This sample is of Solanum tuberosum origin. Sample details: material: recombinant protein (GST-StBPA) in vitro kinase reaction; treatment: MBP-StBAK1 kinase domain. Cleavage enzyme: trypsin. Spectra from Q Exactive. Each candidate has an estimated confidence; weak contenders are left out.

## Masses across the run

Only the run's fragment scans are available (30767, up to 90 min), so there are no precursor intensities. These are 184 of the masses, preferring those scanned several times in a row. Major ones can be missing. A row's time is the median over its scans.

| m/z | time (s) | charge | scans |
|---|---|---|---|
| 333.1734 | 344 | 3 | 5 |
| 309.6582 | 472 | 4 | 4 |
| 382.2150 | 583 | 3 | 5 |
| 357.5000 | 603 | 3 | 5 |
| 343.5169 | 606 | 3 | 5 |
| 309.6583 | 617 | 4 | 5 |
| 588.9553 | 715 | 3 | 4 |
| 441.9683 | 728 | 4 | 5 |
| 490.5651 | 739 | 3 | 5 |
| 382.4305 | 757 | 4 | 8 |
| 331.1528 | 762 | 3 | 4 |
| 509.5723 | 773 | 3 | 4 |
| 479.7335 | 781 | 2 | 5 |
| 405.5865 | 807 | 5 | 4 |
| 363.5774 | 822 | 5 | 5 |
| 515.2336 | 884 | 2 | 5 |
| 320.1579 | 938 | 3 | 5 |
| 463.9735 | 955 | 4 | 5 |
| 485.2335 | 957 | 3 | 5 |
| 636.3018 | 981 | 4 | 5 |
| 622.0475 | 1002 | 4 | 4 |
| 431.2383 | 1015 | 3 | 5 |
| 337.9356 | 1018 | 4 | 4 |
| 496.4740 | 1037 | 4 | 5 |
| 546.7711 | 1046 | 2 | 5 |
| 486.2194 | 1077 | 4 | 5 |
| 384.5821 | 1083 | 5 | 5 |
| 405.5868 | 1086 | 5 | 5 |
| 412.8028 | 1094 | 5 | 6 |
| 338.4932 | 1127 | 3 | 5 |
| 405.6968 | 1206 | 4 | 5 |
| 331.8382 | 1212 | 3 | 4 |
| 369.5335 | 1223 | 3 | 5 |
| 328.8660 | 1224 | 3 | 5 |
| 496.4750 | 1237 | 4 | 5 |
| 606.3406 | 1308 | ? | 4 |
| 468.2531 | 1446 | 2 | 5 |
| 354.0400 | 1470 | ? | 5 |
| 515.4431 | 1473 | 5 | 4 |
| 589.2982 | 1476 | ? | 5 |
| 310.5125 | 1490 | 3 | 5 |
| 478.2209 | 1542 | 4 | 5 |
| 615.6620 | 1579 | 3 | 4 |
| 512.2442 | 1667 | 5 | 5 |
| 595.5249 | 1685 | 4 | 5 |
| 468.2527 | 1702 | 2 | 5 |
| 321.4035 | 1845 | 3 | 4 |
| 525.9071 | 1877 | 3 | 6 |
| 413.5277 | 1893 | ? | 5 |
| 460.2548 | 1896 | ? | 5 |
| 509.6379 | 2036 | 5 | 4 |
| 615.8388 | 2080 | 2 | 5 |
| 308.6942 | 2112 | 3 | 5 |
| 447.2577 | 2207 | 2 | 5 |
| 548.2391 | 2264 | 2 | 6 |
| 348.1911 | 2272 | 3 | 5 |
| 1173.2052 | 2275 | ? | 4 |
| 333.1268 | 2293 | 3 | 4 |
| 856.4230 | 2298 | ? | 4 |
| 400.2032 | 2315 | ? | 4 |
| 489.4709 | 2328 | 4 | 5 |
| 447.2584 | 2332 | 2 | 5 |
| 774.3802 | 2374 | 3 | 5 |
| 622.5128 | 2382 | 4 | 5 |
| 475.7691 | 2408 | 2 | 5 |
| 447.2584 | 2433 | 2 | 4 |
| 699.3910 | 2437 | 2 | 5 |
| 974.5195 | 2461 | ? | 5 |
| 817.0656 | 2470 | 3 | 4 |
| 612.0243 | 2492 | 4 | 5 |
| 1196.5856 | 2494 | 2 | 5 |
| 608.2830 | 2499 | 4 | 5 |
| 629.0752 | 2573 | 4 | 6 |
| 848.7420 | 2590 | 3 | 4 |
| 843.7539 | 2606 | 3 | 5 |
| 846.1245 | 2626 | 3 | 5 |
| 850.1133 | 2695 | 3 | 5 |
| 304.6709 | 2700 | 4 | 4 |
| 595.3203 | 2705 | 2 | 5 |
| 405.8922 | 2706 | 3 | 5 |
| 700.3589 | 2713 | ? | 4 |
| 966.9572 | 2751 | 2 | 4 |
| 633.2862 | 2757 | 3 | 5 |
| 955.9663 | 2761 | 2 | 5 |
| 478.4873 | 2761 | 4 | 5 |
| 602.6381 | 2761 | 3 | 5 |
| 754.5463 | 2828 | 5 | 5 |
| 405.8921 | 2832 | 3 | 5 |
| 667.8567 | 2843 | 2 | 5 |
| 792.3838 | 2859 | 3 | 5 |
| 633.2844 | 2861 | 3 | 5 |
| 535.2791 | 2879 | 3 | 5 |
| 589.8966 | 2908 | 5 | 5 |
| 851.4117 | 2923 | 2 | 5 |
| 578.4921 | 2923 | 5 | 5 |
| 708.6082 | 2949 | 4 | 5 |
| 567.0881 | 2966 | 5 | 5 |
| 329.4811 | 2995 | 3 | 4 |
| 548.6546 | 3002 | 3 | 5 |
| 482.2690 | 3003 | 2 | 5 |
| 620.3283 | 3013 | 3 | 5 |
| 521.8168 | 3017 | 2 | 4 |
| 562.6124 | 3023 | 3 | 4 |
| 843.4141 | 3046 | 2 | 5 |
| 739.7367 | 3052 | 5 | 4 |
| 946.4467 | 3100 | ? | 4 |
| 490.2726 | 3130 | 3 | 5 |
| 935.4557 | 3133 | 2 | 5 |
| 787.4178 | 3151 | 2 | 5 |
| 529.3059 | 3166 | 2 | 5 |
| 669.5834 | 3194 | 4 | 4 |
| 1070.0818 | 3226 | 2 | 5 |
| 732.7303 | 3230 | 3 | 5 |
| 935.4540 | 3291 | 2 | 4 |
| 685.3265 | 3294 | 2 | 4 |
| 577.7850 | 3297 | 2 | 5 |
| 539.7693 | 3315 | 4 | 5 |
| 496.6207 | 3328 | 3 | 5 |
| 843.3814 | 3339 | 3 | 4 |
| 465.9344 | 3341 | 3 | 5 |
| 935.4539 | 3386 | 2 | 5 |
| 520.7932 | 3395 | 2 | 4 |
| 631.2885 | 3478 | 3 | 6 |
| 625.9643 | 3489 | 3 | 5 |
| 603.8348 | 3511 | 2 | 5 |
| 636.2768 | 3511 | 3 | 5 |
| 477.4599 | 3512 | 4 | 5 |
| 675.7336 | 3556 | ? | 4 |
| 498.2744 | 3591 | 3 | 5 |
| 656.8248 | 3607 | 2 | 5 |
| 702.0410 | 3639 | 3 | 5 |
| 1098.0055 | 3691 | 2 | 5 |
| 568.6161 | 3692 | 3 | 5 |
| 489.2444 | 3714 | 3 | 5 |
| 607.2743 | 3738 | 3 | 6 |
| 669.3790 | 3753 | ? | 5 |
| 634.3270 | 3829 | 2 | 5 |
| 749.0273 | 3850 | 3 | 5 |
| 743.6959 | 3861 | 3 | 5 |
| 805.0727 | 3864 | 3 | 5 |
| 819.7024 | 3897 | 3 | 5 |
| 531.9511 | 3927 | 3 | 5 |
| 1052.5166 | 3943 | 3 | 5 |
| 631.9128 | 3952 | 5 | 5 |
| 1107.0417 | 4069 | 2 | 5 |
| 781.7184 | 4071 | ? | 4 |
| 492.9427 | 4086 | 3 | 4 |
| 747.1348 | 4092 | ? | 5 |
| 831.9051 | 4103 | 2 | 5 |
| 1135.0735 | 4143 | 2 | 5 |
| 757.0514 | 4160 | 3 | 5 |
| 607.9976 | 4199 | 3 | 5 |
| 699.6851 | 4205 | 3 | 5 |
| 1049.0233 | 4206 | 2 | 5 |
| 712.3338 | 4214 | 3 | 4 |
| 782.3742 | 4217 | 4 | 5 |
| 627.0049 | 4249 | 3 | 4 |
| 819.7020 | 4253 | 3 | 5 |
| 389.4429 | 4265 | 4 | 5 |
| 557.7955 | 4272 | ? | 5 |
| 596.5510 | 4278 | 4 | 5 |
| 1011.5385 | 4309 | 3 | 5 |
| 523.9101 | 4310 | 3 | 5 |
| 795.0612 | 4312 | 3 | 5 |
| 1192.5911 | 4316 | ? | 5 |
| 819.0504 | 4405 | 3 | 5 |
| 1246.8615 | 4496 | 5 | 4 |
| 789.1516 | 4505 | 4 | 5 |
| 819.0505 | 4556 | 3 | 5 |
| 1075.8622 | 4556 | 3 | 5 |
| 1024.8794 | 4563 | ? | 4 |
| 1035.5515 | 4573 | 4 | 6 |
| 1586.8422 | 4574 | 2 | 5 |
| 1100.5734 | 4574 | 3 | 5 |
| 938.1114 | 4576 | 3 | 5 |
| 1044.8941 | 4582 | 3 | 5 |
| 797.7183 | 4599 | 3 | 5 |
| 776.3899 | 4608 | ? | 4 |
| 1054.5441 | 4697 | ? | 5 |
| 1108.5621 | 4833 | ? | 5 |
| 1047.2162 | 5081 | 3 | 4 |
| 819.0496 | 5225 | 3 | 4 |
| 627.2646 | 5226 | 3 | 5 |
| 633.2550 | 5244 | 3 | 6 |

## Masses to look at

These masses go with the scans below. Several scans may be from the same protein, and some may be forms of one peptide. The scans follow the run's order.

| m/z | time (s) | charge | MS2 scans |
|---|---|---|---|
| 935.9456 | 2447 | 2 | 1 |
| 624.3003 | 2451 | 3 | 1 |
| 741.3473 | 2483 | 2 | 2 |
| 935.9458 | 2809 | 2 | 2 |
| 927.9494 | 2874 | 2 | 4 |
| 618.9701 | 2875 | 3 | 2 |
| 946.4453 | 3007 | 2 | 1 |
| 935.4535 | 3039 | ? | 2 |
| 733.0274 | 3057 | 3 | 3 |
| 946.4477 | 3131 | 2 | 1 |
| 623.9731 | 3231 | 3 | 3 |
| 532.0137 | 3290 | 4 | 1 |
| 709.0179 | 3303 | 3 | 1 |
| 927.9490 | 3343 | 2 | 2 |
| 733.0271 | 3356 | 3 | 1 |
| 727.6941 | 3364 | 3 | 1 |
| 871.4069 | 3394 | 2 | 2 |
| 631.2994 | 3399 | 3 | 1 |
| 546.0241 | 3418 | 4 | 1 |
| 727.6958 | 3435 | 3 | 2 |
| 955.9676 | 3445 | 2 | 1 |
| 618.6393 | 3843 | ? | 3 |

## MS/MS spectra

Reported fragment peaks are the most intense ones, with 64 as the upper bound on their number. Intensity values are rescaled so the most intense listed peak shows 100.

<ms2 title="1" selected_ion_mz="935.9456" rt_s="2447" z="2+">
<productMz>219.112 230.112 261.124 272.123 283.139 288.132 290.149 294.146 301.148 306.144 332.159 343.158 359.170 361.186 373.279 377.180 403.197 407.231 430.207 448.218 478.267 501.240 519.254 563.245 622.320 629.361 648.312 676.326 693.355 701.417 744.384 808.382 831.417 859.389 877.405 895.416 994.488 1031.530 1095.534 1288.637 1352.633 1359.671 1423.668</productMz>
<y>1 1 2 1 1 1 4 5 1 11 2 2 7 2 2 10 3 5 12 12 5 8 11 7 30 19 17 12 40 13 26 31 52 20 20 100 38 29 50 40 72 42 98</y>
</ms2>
What it could be:
1. SAFAAAEQTVSN(+0.98)AGSAIM(+15.99)K	0.99
Ion assignments:
219.112  AF internal
230.112  QT internal
261.124  IM(+15.99) internal
272.123  AAE internal
288.132  b3-H2O
290.149  AFA internal
294.146  y2
306.144  b3
343.158  AAAE internal
359.170  b4-H2O
361.186  AFAA internal
377.180  b4
407.231  y3
430.207  b5-H2O
448.218  b5
478.267  y4
501.240  b6-H2O
519.254  b6
622.320  y6
629.361  y7-CH4SO
676.326  y7-NH3
693.355  y7
744.384  y8-CH4SO
808.382  y8
831.417  y9-CH4SO
859.389  b9-H2O
877.405  b9
895.416  y9
994.488  y10
1031.530  y11-CH4SO
1095.534  y11
1288.637  y13-CH4SO
1352.633  y13
1359.671  y14-CH4SO
1423.668  y14

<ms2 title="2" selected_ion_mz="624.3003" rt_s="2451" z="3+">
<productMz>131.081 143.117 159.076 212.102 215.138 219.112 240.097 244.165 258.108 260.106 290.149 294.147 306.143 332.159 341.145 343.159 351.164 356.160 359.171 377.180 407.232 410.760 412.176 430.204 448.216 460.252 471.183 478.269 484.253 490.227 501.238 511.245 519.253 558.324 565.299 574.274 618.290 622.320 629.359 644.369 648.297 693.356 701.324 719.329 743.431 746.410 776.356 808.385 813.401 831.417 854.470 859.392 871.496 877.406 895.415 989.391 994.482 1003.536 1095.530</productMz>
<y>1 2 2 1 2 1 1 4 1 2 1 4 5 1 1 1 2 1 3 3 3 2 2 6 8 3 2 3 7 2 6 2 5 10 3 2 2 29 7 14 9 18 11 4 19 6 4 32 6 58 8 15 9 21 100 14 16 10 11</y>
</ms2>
The same neutral mass as scan 1, in a different charge state and at about the same time. Recurring here: scan 1's y3, y4, y6, y7, y8, y9, y10 and y11.
What it could be:
1. SAFAAAEQTVSN(+0.98)AGSAIM(+15.99)K	0.99
Ion assignments:
131.081  a2
159.076  b2
219.112  AF internal
240.097  EQ-H2O internal
258.108  EQ internal
290.149  AFA internal
294.147  y2
306.143  b3
343.159  AAAE internal
359.171  b4-H2O
377.180  b4
407.232  y3
430.204  b5-H2O
448.216  b5
478.269  y4
501.238  b6-H2O
519.253  b6
558.324  y6-CH4SO
565.299  y5
618.290  parent-H2O+++
622.320  y6
629.359  y7-CH4SO
648.297  b7
693.356  y7
776.356  b8
808.385  y8
831.417  y9-CH4SO
859.392  b9-H2O
877.406  b9
895.415  y9
994.482  y10
1095.530  y11

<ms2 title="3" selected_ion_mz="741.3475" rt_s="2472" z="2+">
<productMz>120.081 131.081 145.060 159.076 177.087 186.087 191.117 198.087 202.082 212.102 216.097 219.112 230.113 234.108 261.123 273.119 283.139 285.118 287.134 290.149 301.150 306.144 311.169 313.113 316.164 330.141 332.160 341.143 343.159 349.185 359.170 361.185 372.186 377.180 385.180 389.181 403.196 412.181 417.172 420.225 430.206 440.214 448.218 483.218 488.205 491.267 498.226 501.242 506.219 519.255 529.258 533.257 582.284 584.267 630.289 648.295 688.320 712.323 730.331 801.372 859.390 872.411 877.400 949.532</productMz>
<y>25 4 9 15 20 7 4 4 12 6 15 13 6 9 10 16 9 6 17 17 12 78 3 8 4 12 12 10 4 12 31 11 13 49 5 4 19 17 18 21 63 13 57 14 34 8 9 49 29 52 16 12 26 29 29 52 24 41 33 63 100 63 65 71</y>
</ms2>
Against scan 1, this peptide measures about 389.20 Da lighter. Shared peaks include that scan's b3, b4, b5, b6 and b9. Shifted by that mass: scan 1's y9 to 506.219 (y6 here).
What it could be:
1. SAFAAAEQTVSNAGSA	0.99
Ion assignments:
120.081  immonium F
131.081  a2
145.060  GS internal
159.076  b2
177.087  y2
186.087  NA internal
191.117  AF-CO internal
202.082  SN internal
212.102  QT-H2O internal
216.097  y3-H2O
219.112  AF internal
230.113  QT internal
234.108  y3
273.119  SNA internal
283.139  VSN-H2O internal
287.134  y4-H2O
290.149  AFA internal
301.150  VSN internal
306.144  b3
330.141  SNAG internal
343.159  AAAE internal
349.185  a4
359.170  b4-H2O
361.185  AFAA internal
372.186  VSNA internal
377.180  b4
420.225  a5
430.206  b5-H2O
448.218  b5
488.205  y6-H2O
501.242  b6-H2O
506.219  y6
519.255  b6
630.289  b7-H2O
648.295  b7
688.320  y8-H2O
859.390  b9-H2O
877.400  b9

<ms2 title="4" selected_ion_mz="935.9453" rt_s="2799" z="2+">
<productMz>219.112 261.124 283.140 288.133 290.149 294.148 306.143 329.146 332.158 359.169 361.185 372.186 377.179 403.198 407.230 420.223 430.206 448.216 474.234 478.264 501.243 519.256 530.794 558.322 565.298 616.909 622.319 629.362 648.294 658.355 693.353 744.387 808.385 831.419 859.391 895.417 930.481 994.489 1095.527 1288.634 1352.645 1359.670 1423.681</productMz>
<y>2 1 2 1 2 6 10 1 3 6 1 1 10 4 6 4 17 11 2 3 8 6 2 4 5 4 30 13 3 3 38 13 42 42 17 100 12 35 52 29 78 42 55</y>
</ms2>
Same precursor as scan 1, but 6 min later. Shared peaks include that scan's y6, y7, y8, y9, y10, y11, y13 and y14.
What it could be:
1. SAFAAAEQTVSN(+0.98)AGSAIM(+15.99)K	0.99
Ion assignments:
219.112  AF internal
261.124  IM(+15.99) internal
288.133  b3-H2O
290.149  AFA internal
294.148  y2
306.143  b3
329.146  AEQ internal
359.169  b4-H2O
361.185  AFAA internal
377.179  b4
407.230  y3
420.223  a5
430.206  b5-H2O
448.216  b5
478.264  y4
501.243  b6-H2O
519.256  b6
558.322  y6-CH4SO
565.298  y5
622.319  y6
629.362  y7-CH4SO
648.294  b7
693.353  y7
744.387  y8-CH4SO
808.385  y8
831.419  y9-CH4SO
859.391  b9-H2O
895.417  y9
930.481  y10-CH4SO
994.489  y10
1095.527  y11
1288.634  y13-CH4SO
1352.645  y13
1359.670  y14-CH4SO
1423.681  y14

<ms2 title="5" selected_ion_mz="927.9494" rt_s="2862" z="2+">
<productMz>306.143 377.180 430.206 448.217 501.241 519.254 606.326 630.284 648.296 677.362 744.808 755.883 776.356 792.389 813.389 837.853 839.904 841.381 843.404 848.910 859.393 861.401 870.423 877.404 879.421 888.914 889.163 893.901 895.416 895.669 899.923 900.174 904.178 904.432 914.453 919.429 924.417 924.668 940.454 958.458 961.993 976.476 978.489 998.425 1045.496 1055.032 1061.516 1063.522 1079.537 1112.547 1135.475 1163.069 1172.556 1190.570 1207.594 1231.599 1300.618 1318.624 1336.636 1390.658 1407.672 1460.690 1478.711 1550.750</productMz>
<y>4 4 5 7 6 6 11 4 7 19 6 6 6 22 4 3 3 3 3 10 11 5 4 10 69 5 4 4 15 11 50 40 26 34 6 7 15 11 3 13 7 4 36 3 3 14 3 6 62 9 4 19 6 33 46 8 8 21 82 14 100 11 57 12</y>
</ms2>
Compared with scan 4, this peptide measures about 15.99 Da lighter. Recurring here: scan 4's b3, b4, b5, b6 and b7. Shifted by that mass: that scan's y6 to 606.326, y7 to 677.362, y8 to 792.389, y9 to 879.421, y10 to 978.489.
What it could be:
1. SAFAAAEQTVSN(+0.98)AGSAIMK	0.99
Ion assignments:
306.143  b3
377.180  b4
430.206  b5-H2O
448.217  b5
501.241  b6-H2O
519.254  b6
606.326  y6
630.284  b7-H2O
648.296  b7
677.362  y7
776.356  b8
792.389  y8
839.904  y17-H2O++
848.910  y17++
859.393  b9-H2O
877.404  b9
879.421  y9
919.429  parent-NH3++
958.458  b10-H2O
976.476  b10
978.489  y10
1045.496  b11-H2O
1079.537  y11
1190.570  y12-NH3
1207.594  y12
1318.624  y13-H2O
1336.636  y13
1390.658  y14-NH3
1407.672  y14
1460.690  y15-H2O
1478.711  y15

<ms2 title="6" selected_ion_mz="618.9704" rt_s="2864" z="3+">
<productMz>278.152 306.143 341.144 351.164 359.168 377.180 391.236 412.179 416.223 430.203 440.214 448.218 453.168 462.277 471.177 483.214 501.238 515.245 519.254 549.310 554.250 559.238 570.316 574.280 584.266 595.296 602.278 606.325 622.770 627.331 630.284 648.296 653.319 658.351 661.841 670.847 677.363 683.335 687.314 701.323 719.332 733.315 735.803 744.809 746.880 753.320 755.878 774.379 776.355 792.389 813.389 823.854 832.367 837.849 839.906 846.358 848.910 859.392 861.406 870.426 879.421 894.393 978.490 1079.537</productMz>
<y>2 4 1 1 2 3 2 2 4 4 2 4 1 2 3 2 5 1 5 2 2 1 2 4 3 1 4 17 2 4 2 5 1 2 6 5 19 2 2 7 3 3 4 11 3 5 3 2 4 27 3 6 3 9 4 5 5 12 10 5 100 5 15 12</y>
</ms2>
The same neutral mass as scan 5, in a different charge state and at about the same time. Recurring here: scan 5's b8, y6, y7, y8, y9, y10, y11 and y17++.
What it could be:
1. SAFAAAEQTVSN(+0.98)AGSAIMK	0.99
Ion assignments:
278.152  y2
306.143  b3
359.168  b4-H2O
377.180  b4
391.236  y3
430.203  b5-H2O
440.214  y9++
448.218  b5
462.277  y4
519.254  b6
549.310  y5
595.296  y12-H2O++
606.325  y6
630.284  b7-H2O
648.296  b7
677.363  y7
774.379  y8-H2O
776.355  b8
792.389  y8
839.906  y17-H2O++
848.910  y17++
859.392  b9-H2O
861.406  y9-H2O
879.421  y9
978.490  y10
1079.537  y11

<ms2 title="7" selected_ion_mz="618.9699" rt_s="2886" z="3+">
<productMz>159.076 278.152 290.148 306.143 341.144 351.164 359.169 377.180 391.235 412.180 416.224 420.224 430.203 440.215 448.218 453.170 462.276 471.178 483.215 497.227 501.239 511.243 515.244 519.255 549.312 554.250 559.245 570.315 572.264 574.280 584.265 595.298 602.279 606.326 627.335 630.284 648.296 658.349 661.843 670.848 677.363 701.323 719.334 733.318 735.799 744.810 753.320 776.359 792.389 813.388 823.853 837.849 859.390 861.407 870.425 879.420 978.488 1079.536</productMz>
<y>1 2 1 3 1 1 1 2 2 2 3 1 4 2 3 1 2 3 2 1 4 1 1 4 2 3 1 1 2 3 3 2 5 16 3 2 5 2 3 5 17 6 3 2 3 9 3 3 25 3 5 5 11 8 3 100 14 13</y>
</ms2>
The same precursor as scan 6 and at about the same time. Recurring here: that scan's y4, y6, y7, y8, y9, y9++, y10 and y11.
What it could be:
1. SAFAAAEQTVSN(+0.98)AGSAIMK	0.99
Ion assignments:
159.076  b2
278.152  y2
290.148  AFA internal
306.143  b3
359.169  b4-H2O
377.180  b4
391.235  y3
420.224  a5
430.203  b5-H2O
440.215  y9++
448.218  b5
462.276  y4
501.239  b6-H2O
519.255  b6
595.298  y12-H2O++
606.326  y6
630.284  b7-H2O
648.296  b7
677.363  y7
776.359  b8
792.389  y8
859.390  b9-H2O
861.407  y9-H2O
879.420  y9
978.488  y10
1079.536  y11

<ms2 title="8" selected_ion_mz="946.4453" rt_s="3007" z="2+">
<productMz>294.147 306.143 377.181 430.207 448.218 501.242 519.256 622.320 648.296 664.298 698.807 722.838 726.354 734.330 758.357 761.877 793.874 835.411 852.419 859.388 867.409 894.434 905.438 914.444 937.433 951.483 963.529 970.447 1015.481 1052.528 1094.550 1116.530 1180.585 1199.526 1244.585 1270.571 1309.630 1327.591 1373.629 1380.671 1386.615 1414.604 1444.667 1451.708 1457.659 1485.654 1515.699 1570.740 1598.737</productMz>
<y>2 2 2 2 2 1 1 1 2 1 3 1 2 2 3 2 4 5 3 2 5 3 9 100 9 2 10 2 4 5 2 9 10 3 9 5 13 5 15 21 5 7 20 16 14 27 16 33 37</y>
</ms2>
What it could be: unknown

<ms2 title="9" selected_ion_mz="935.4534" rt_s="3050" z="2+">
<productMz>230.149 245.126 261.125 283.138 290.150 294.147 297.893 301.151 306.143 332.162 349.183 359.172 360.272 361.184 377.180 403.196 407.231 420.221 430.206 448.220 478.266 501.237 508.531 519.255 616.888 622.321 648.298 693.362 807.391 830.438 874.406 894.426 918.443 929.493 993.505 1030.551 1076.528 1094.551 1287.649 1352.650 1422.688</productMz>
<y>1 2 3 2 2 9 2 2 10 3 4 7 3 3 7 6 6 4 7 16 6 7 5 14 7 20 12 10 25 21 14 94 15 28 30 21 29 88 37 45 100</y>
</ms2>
Relative to scan 4, this peptide measures about 0.98 Da lighter. Recurring here: that scan's b5, b6, b7, y2, y3, y4, y6 and y7. Shifted by that mass: scan 4's y8 to 807.391, y9 to 894.426, y10 to 993.505, y11 to 1094.551, y14 to 1422.688.
What it could be:
1. SAFAAAEQTVSNAGSAIM(+15.99)K	0.99
Ion assignments:
230.149  y2-CH4SO
261.125  IM(+15.99) internal
283.138  VSN-H2O internal
290.150  AFA internal
294.147  y2
301.151  VSN internal
306.143  b3
332.162  AIM(+15.99) internal
349.183  a4
359.172  b4-H2O
361.184  AFAA internal
377.180  b4
407.231  y3
420.221  a5
430.206  b5-H2O
448.220  b5
478.266  y4
501.237  b6-H2O
519.255  b6
622.321  y6
648.298  b7
693.362  y7
807.391  y8
830.438  y9-CH4SO
894.426  y9
993.505  y10
1030.551  y11-CH4SO
1076.528  y11-H2O
1094.551  y11
1287.649  y13-CH4SO
1422.688  y14

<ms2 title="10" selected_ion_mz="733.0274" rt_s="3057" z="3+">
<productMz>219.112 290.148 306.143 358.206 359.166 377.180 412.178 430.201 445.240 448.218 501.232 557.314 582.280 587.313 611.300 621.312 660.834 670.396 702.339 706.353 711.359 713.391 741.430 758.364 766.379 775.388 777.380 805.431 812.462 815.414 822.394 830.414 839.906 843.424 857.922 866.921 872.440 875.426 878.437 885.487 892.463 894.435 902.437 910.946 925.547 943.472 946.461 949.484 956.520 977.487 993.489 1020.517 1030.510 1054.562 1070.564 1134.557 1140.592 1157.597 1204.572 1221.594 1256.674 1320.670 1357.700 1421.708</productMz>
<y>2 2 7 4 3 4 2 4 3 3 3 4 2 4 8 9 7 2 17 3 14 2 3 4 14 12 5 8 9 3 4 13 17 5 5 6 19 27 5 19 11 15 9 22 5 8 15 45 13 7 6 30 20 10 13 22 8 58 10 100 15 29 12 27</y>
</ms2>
Relative to scan 9, the neutral mass is about 327.17 Da heavier. Shared peaks include scan 9's b3, b4 and b5. Shifted by that mass: scan 9's y2 to 621.312 (y4 here), y4 to 805.431 (y6 here), y6 to 949.484 (y8 here), y7 to 1020.517 (y9 here), y8 to 1134.557 (y10 here).
What it could be:
1. SAFAAAEQTVSNAGSAIM(+15.99)K(+57.02)NR	0.70
Ion assignments:
219.112  AF internal
290.148  AFA internal
306.143  b3
359.166  b4-H2O
377.180  b4
448.218  b5
557.314  y4-CH4SO
611.300  y11++
621.312  y4
660.834  y12++
670.396  y5-CH4SO
711.359  y13++
741.430  y6-CH4SO
766.379  y14-H2O++
775.388  y14++
805.431  y6
839.906  y15++
843.424  y16-CH4SO++
866.921  y16-NH3++
875.426  y16++
885.487  y8-CH4SO
892.463  y7
902.437  y17-NH3++
910.946  y17++
946.461  y18++
949.484  y8
956.520  y9-CH4SO
1020.517  y9
1070.564  y10-CH4SO
1134.557  y10
1157.597  y11-CH4SO
1204.572  y11-NH3
1221.594  y11
1320.670  y12
1421.708  y13

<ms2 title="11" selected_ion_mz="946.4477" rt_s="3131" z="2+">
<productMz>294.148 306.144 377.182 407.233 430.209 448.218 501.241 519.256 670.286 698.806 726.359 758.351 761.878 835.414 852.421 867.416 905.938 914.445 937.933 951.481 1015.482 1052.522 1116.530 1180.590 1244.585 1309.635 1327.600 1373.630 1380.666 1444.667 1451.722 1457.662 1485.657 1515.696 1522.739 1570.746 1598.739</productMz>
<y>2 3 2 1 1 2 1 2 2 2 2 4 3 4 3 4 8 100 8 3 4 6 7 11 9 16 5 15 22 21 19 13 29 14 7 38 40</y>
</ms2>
What it could be: no peptide assigned

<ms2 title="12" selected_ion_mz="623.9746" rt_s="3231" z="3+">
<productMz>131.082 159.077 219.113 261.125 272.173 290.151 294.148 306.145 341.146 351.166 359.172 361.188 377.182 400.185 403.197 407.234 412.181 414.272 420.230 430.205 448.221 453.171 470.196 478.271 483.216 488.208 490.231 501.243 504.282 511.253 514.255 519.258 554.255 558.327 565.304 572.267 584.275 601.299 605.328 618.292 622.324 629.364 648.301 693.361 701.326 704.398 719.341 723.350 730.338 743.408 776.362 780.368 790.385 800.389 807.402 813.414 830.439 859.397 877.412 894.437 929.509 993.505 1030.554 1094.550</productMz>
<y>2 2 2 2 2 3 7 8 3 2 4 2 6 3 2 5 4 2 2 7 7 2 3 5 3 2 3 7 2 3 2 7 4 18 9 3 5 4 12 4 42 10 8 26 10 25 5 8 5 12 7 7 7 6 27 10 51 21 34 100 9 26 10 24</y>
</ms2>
The same neutral mass as scan 9, at another charge, but 3 min later. Shared peaks include that scan's y3, y4, y6, y7, y8, y9, y10 and y11.
What it could be:
1. SAFAAAEQTVSNAGSAIM(+15.99)K	0.99
Ion assignments:
131.082  a2
159.077  b2
219.113  AF internal
290.151  AFA internal
294.148  y2
306.145  b3
359.172  b4-H2O
361.188  AFAA internal
377.182  b4
400.185  AAEQ internal
407.234  y3
414.272  y4-CH4SO
430.205  b5-H2O
448.221  b5
478.271  y4
501.243  b6-H2O
519.258  b6
558.327  y6-CH4SO
565.304  y5
618.292  parent-NH3+++
622.324  y6
629.364  y7-CH4SO
648.301  b7
693.361  y7
743.408  y8-CH4SO
776.362  b8
790.385  y8-NH3
807.402  y8
830.439  y9-CH4SO
859.397  b9-H2O
877.412  b9
894.437  y9
929.509  y10-CH4SO
993.505  y10
1030.554  y11-CH4SO
1094.550  y11

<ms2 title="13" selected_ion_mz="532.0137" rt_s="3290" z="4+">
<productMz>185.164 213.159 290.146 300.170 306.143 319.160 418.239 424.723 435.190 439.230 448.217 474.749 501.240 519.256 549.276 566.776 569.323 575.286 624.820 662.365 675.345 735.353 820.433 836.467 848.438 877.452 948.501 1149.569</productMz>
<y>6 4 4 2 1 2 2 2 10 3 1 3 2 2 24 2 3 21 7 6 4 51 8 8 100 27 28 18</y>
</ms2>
Relative to scan 6, this peptide measures about 270.14 Da heavier. Recurring here: scan 6's b3, b5 and b6. Moved by the same mass, divided by the ion's charge: that scan's y9 to 1149.569 (y11 here), y9++ to 575.286 (y11++ here).
What it could be:
1. SAFAAAEQTVSNAGSAIMKN(+0.98)R	0.99
Ion assignments:
290.146  y2
306.143  b3
418.239  y3
439.230  y8++
448.217  b5
474.749  y9++
501.240  b6-H2O
519.256  b6
549.276  y4
566.776  y11-NH3++
575.286  y11++
624.820  y12++
662.365  y5
675.345  y13++
820.433  y7
877.452  y8
948.501  y9
1149.569  y11

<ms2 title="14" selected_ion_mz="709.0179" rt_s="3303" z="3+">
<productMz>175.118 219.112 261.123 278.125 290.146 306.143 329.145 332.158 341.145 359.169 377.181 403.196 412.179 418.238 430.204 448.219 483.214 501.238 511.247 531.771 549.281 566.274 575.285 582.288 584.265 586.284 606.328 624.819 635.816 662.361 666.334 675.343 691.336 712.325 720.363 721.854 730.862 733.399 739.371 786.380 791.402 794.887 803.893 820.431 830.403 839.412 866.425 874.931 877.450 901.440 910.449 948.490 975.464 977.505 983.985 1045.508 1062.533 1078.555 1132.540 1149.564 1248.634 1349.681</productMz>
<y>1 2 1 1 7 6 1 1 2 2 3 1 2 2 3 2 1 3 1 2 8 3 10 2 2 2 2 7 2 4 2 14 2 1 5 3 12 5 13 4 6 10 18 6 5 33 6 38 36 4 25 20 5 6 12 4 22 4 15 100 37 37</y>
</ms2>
Same neutral mass as scan 13, at another charge and at about the same time. The peaks in common include scan 13's y5, y7, y8, y9, y11, y11++, y12++ and y13++.
What it could be:
1. SAFAAAEQTVSNAGSAIMKN(+0.98)R	0.99
Ion assignments:
175.118  y1
219.112  AF internal
290.146  y2
306.143  b3
329.145  AEQ internal
359.169  b4-H2O
377.181  b4
418.238  y3
430.204  b5-H2O
448.219  b5
501.238  b6-H2O
531.771  y10++
549.281  y4
575.285  y11++
624.819  y12++
662.361  y5
666.334  y13-H2O++
675.343  y13++
730.862  y14-NH3++
733.399  y6
739.371  y14++
794.887  y15-H2O++
803.893  y15++
820.431  y7
830.403  y16-H2O++
839.412  y16++
866.425  y17-NH3++
874.931  y17++
877.450  y8
901.440  y18-H2O++
910.449  y18++
948.490  y9
975.464  y19-NH3++
983.985  y19++
1062.533  y10
1132.540  y11-NH3
1149.564  y11
1248.634  y12
1349.681  y13

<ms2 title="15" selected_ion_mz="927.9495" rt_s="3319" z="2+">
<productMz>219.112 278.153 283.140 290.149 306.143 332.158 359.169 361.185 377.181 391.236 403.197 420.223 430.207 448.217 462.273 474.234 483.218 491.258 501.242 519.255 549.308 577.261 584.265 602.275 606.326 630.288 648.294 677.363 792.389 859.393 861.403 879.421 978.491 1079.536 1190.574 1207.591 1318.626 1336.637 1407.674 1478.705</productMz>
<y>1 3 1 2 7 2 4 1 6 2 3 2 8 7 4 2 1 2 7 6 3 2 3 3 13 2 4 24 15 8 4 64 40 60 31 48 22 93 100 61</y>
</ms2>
The same precursor as scan 5, but 8 min later. Recurring here: that scan's y8, y9, y10, y11, y12, y13, y14 and y15.
What it could be:
1. SAFAAAEQTVSN(+0.98)AGSAIMK	0.99
Ion assignments:
219.112  AF internal
278.153  y2
290.149  AFA internal
306.143  b3
359.169  b4-H2O
361.185  AFAA internal
377.181  b4
391.236  y3
403.197  SAIM internal
420.223  a5
430.207  b5-H2O
448.217  b5
462.273  y4
491.258  a6
501.242  b6-H2O
519.255  b6
549.308  y5
606.326  y6
630.288  b7-H2O
648.294  b7
677.363  y7
792.389  y8
859.393  b9-H2O
861.403  y9-H2O
879.421  y9
978.491  y10
1079.536  y11
1190.574  y12-NH3
1207.591  y12
1318.626  y13-H2O
1336.637  y13
1407.674  y14
1478.705  y15

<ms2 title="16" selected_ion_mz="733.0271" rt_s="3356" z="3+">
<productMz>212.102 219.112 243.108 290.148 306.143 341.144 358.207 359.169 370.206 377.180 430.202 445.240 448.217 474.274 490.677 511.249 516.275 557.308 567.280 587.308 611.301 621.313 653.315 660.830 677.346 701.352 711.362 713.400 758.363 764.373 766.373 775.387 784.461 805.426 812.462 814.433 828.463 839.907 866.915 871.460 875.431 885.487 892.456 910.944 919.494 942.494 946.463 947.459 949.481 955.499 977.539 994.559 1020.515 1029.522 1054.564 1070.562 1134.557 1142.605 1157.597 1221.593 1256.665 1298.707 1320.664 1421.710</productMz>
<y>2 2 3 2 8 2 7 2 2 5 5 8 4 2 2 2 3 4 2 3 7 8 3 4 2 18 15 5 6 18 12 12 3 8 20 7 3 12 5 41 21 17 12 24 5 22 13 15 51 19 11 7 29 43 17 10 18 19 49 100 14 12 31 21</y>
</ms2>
Against scan 12, this peptide measures about 327.16 Da heavier. The peaks in common include that scan's b3, b4 and b5. Shifted by that mass: scan 12's y2 to 621.313 (y4 here), y4 to 805.426 (y6 here), y5 to 892.456 (y7 here), y6 to 949.481 (y8 here), y7 to 1020.515 (y9 here).
What it could be:
1. SAFAAAEQTVSNAGSAIM(+15.99)K(+57.02)NR	0.70
Ion assignments:
219.112  AF internal
243.108  NAG internal
290.148  AFA internal
306.143  b3
359.169  b4-H2O
377.180  b4
430.202  b5-H2O
448.217  b5
474.274  y3
557.308  y4-CH4SO
611.301  y11++
621.313  y4
660.830  y12++
711.362  y13++
766.373  y14-H2O++
775.387  y14++
805.426  y6
828.463  y7-CH4SO
839.907  y15++
866.915  y16-NH3++
875.431  y16++
885.487  y8-CH4SO
892.456  y7
910.944  y17++
946.463  y18++
949.481  y8
1020.515  y9
1070.562  y10-CH4SO
1134.557  y10
1157.597  y11-CH4SO
1221.593  y11
1256.665  y12-CH4SO
1320.664  y12
1421.710  y13

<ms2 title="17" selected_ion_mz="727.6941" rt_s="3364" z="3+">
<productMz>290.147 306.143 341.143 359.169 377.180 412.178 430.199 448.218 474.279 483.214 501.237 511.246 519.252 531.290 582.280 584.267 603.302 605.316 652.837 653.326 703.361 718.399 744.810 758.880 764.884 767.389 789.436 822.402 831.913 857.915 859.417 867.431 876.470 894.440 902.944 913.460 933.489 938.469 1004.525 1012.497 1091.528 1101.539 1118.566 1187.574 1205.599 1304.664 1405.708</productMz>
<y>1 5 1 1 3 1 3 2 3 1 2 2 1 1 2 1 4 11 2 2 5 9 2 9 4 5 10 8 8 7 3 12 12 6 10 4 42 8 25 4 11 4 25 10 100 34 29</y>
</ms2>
Against scan 14, this peptide measures about 56.03 Da heavier. Recurring here: that scan's b3, b4 and b5. Moved by the same mass: that scan's y4 to 605.316, y5 to 718.399, y6 to 789.436, y7 to 876.470, y8 to 933.489.
What it could be:
1. SAFAAAEQTVSNAGSAIMK(+57.02)NR	0.70
Ion assignments:
290.147  AFA internal
306.143  b3
359.169  b4-H2O
377.180  b4
448.218  b5
474.279  y3
501.237  b6-H2O
519.252  b6
603.302  y11++
605.316  y4
652.837  y12++
703.361  y13++
718.399  y5
758.880  y14-NH3++
767.389  y14++
789.436  y6
831.913  y15++
867.431  y16++
876.470  y7
894.440  y17-NH3++
902.944  y17++
933.489  y8
938.469  y18++
1004.525  y9
1101.539  y10-NH3
1118.566  y10
1205.599  y11
1304.664  y12
1405.708  y13

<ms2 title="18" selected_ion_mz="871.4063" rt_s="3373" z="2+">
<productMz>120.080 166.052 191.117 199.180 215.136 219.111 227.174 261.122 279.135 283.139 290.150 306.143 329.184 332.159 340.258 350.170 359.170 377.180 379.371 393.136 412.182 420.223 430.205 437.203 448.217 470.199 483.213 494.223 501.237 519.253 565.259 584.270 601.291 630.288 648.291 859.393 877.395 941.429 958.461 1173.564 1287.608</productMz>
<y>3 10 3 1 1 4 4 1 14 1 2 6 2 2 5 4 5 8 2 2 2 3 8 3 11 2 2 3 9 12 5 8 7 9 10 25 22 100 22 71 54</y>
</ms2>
Compared with scan 9, this peptide measures about 128.09 Da lighter. Shared peaks include that scan's b3, b4, b5, b6 and b7. Shifted by that mass: that scan's y2 to 166.052 (y1 here), y3 to 279.135 (y2 here), y4 to 350.170 (y3 here), y6 to 494.223 (y5 here), y7 to 565.259 (y6 here).
What it could be:
1. SAFAAAEQTVSNAGSAIM(+15.99)	0.99
Ion assignments:
120.080  immonium F
166.052  y1
191.117  AF-CO internal
215.136  y2-CH4SO
219.111  AF internal
279.135  y2
290.150  AFA internal
306.143  b3
332.159  y3-H2O
350.170  y3
359.170  b4-H2O
377.180  b4
420.223  a5
430.205  b5-H2O
437.203  y4
448.217  b5
494.223  y5
501.237  b6-H2O
519.253  b6
565.259  y6
630.288  b7-H2O
648.291  b7
859.393  b9-H2O
877.395  b9
958.461  b10-H2O
1287.608  b14-H2O

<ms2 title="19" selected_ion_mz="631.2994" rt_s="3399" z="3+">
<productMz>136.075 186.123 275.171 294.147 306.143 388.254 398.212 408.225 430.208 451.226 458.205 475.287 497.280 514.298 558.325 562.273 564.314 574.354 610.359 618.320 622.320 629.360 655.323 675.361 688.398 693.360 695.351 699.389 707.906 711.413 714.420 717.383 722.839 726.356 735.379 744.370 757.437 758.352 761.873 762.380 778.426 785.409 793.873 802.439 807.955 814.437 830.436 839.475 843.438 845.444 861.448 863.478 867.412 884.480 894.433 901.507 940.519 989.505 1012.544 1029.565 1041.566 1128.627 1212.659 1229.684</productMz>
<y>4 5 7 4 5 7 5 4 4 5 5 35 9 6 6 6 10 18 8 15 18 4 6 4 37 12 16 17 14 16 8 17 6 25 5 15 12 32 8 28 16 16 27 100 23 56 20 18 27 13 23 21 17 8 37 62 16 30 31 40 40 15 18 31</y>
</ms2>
What it could be:
1. SAFAAAEQTVSNAGSAIM(+15.99)K and a sodium ion in place of a proton (+21.982 Da), position not fixed by the fragments	0.40
Ion assignments:
294.147  y2
306.143  b3
430.208  b5-H2O
558.325  y6-CH4SO
622.320  y6
629.360  y7-CH4SO
693.360  y7
722.839  y14++
726.356  y15-CH4SO++
758.352  y15++
761.873  y16-CH4SO++
793.873  y16++
830.436  y9-CH4SO
867.412  y17++
894.433  y9

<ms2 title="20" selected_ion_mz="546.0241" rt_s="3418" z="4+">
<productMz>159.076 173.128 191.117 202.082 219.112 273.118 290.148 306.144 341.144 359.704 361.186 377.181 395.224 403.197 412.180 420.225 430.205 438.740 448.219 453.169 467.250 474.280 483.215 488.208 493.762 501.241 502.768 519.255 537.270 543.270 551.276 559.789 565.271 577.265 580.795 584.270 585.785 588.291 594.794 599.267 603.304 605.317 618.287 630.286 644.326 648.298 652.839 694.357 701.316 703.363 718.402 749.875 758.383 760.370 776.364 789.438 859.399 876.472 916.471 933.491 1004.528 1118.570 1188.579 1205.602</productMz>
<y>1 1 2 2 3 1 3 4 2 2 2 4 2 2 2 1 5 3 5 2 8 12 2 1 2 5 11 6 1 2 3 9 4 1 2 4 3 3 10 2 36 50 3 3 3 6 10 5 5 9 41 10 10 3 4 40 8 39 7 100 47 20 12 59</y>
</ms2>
Compared with scan 14, the neutral mass is about 56.04 Da heavier. The peaks in common include that scan's b3, b4 and b5. Shifted by that mass: that scan's y3 to 474.280, y4 to 605.317, y5 to 718.402, y6 to 789.438, y7 to 876.472.
What it could be:
1. SAFAAAEQTVSNAGSAIMK(+57.02)NR	0.70
Ion assignments:
159.076  b2
191.117  AF-CO internal
202.082  SN internal
219.112  AF internal
273.118  SNA internal
290.148  AFA internal
306.144  b3
359.704  y5++
361.186  AFAA internal
377.181  b4
395.224  y6++
420.225  a5
430.205  b5-H2O
438.740  y7++
448.219  b5
467.250  y8++
474.280  y3
493.762  y9-H2O++
501.241  b6-H2O
502.768  y9++
519.255  b6
551.276  y10-NH3++
559.789  y10++
588.291  y4-NH3
594.794  y11-NH3++
603.304  y11++
605.317  y4
630.286  b7-H2O
644.326  y12-NH3++
648.298  b7
652.839  y12++
694.357  y13-H2O++
703.363  y13++
718.402  y5
758.383  y14-H2O++
789.438  y6
859.399  b9-H2O
876.472  y7
916.471  y8-NH3
933.491  y8
1004.528  y9
1118.570  y10
1188.579  y11-NH3
1205.602  y11

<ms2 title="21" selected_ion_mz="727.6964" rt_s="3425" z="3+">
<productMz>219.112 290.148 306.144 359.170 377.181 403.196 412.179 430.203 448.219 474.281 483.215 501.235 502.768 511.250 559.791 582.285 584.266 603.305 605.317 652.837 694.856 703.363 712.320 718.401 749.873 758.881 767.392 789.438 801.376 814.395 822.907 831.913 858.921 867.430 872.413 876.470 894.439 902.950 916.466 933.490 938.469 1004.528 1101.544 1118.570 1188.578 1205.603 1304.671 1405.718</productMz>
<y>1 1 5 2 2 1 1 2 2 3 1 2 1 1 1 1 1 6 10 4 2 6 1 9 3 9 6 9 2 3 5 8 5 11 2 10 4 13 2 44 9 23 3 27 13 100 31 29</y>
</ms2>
Against scan 14, this peptide measures about 56.04 Da heavier. Shared peaks include scan 14's b3, b4 and b5. Moved by the same mass: scan 14's y3 to 474.281, y4 to 605.317, y5 to 718.401, y6 to 789.438, y7 to 876.470.
What it could be:
1. SAFAAAEQTVSNAGSAIMK(+57.02)NR	0.70
Ion assignments:
219.112  AF internal
290.148  AFA internal
306.144  b3
359.170  b4-H2O
377.181  b4
430.203  b5-H2O
448.219  b5
474.281  y3
502.768  y9++
559.791  y10++
603.305  y11++
605.317  y4
652.837  y12++
694.856  y13-NH3++
703.363  y13++
718.401  y5
758.881  y14-NH3++
767.392  y14++
789.438  y6
822.907  y15-H2O++
831.913  y15++
858.921  y16-NH3++
867.430  y16++
876.470  y7
894.439  y17-NH3++
902.950  y17++
916.466  y8-NH3
933.490  y8
938.469  y18++
1004.528  y9
1101.544  y10-NH3
1118.570  y10
1188.578  y11-NH3
1205.603  y11
1304.671  y12
1405.718  y13

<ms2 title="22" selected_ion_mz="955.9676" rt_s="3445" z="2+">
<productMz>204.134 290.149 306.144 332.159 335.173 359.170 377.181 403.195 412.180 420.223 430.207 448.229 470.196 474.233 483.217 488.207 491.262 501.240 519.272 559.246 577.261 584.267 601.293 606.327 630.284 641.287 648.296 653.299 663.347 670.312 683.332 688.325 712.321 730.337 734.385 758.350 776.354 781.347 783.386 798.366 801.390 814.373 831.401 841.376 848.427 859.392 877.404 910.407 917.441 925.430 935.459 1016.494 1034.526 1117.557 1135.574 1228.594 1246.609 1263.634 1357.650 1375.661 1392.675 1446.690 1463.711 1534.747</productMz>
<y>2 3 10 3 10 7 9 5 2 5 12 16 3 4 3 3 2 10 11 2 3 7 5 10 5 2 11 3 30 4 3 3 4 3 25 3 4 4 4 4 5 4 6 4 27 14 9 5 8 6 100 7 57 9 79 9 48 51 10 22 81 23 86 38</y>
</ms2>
What it could be:
1. SAFAAAEQTVSNAGSAIMK(+57.02)	0.50
2. SAFAAAEQTVSNAGSAIM(+57.02)K	0.25
The fragments leave the site open.
Ion assignments for the leading candidate:
204.134  y1
290.149  AFA internal
306.144  b3
335.173  y2
359.170  b4-H2O
377.181  b4
430.207  b5-H2O
501.240  b6-H2O
606.327  y5
630.284  b7-H2O
648.296  b7
663.347  y6
688.325  y13-NH3++
734.385  y7
758.350  b8-H2O
776.354  b8
831.401  y8-NH3
848.427  y8
859.392  b9-H2O
877.404  b9
917.441  y9-H2O
935.459  y9
1034.526  y10
1117.557  y11-H2O
1135.574  y11
1246.609  y12-NH3
1263.634  y12
1392.675  y13
1446.690  y14-NH3
1463.711  y14
1534.747  y15

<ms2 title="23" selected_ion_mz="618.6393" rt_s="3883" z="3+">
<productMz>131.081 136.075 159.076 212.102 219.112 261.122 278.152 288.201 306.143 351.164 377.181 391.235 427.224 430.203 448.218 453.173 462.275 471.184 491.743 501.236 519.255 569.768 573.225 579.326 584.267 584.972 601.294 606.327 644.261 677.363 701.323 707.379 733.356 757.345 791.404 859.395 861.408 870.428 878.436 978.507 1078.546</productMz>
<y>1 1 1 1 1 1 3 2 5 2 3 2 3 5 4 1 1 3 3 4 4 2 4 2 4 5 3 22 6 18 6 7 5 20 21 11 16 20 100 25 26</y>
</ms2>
Against scan 5, this peptide measures about 0.99 Da lighter. The peaks in common include scan 5's b3, b4, b5, b6, y6 and y7. Moved by the same mass: scan 5's y8 to 791.404, y9 to 878.436, y11 to 1078.546.
What it could be:
1. SAFAAAEQTVSNAGSAIMK	0.99
Ion assignments:
131.081  a2
159.076  b2
219.112  AF internal
278.152  y2
306.143  b3
377.181  b4
391.235  y3
430.203  b5-H2O
448.218  b5
462.275  y4
519.255  b6
606.327  y6
677.363  y7
791.404  y8
859.395  b9-H2O
861.408  y9-NH3
878.436  y9
1078.546  y11

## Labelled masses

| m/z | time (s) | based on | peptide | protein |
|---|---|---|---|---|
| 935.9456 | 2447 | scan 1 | SAFAAAEQTVSN(+0.98)AGSAIM(+15.99)K | Nucleic acid binding protein (M1CKN2) |
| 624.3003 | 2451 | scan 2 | SAFAAAEQTVSN(+0.98)AGSAIM(+15.99)K | Nucleic acid binding protein (M1CKN2) |
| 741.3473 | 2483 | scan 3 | SAFAAAEQTVSNAGSA | Nucleic acid binding protein (M1CKN2) |
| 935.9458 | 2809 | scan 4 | SAFAAAEQTVSN(+0.98)AGSAIM(+15.99)K | Nucleic acid binding protein (M1CKN2) |
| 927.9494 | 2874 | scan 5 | SAFAAAEQTVSN(+0.98)AGSAIMK | Nucleic acid binding protein (M1CKN2) |
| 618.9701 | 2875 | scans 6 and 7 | SAFAAAEQTVSN(+0.98)AGSAIMK | Nucleic acid binding protein (M1CKN2) |
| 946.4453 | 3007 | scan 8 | unlabelled | - |
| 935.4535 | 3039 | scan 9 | SAFAAAEQTVSNAGSAIM(+15.99)K | Nucleic acid binding protein (M1CKN2) |
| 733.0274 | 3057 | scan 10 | SAFAAAEQTVSNAGSAIM(+15.99)K(+57.02)NR (uncertain) | Nucleic acid binding protein (M1CKN2), if the peptide is right |
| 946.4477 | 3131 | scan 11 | unlabelled | - |
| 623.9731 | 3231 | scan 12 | SAFAAAEQTVSNAGSAIM(+15.99)K | Nucleic acid binding protein (M1CKN2) |
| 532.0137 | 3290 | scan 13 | SAFAAAEQTVSNAGSAIMKN(+0.98)R | Nucleic acid binding protein (M1CKN2) |
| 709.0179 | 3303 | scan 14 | SAFAAAEQTVSNAGSAIMKN(+0.98)R | Nucleic acid binding protein (M1CKN2) |
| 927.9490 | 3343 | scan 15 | SAFAAAEQTVSN(+0.98)AGSAIMK | Nucleic acid binding protein (M1CKN2) |
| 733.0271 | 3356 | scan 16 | SAFAAAEQTVSNAGSAIM(+15.99)K(+57.02)NR (uncertain) | Nucleic acid binding protein (M1CKN2), if the peptide is right |
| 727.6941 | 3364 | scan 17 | SAFAAAEQTVSNAGSAIMK(+57.02)NR (uncertain) | Nucleic acid binding protein (M1CKN2), if the peptide is right |
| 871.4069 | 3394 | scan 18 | SAFAAAEQTVSNAGSAIM(+15.99) | Nucleic acid binding protein (M1CKN2) |
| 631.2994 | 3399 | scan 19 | SAFAAAEQTVSNAGSAIM(+15.99)K with a sodium ion in place of a proton (+21.982 Da) (unlocalised) (only a guess) | Nucleic acid binding protein (M1CKN2), if the peptide is right |
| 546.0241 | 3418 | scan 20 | SAFAAAEQTVSNAGSAIMK(+57.02)NR (uncertain) | Nucleic acid binding protein (M1CKN2), if the peptide is right |
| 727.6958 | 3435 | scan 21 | SAFAAAEQTVSNAGSAIMK(+57.02)NR (uncertain) | Nucleic acid binding protein (M1CKN2), if the peptide is right |
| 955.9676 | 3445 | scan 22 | SAFAAAEQTVSNAGSAIMK(+57.02) (only a guess) | Nucleic acid binding protein (M1CKN2), if the peptide is right |
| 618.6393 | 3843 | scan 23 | SAFAAAEQTVSNAGSAIMK | Nucleic acid binding protein (M1CKN2) |

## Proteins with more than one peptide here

- Scans 1, 2, 3, 4, 5, 6, 7, 9, 12, 13, 14, 15, 18 and 23: 4 peptides of Nucleic acid binding protein (LOC102601596, M1CKN2). These scans cover residues 185-205 of its 340 residues. Scans 10, 16, 17, 19, 20, 21 and 22 may belong here too.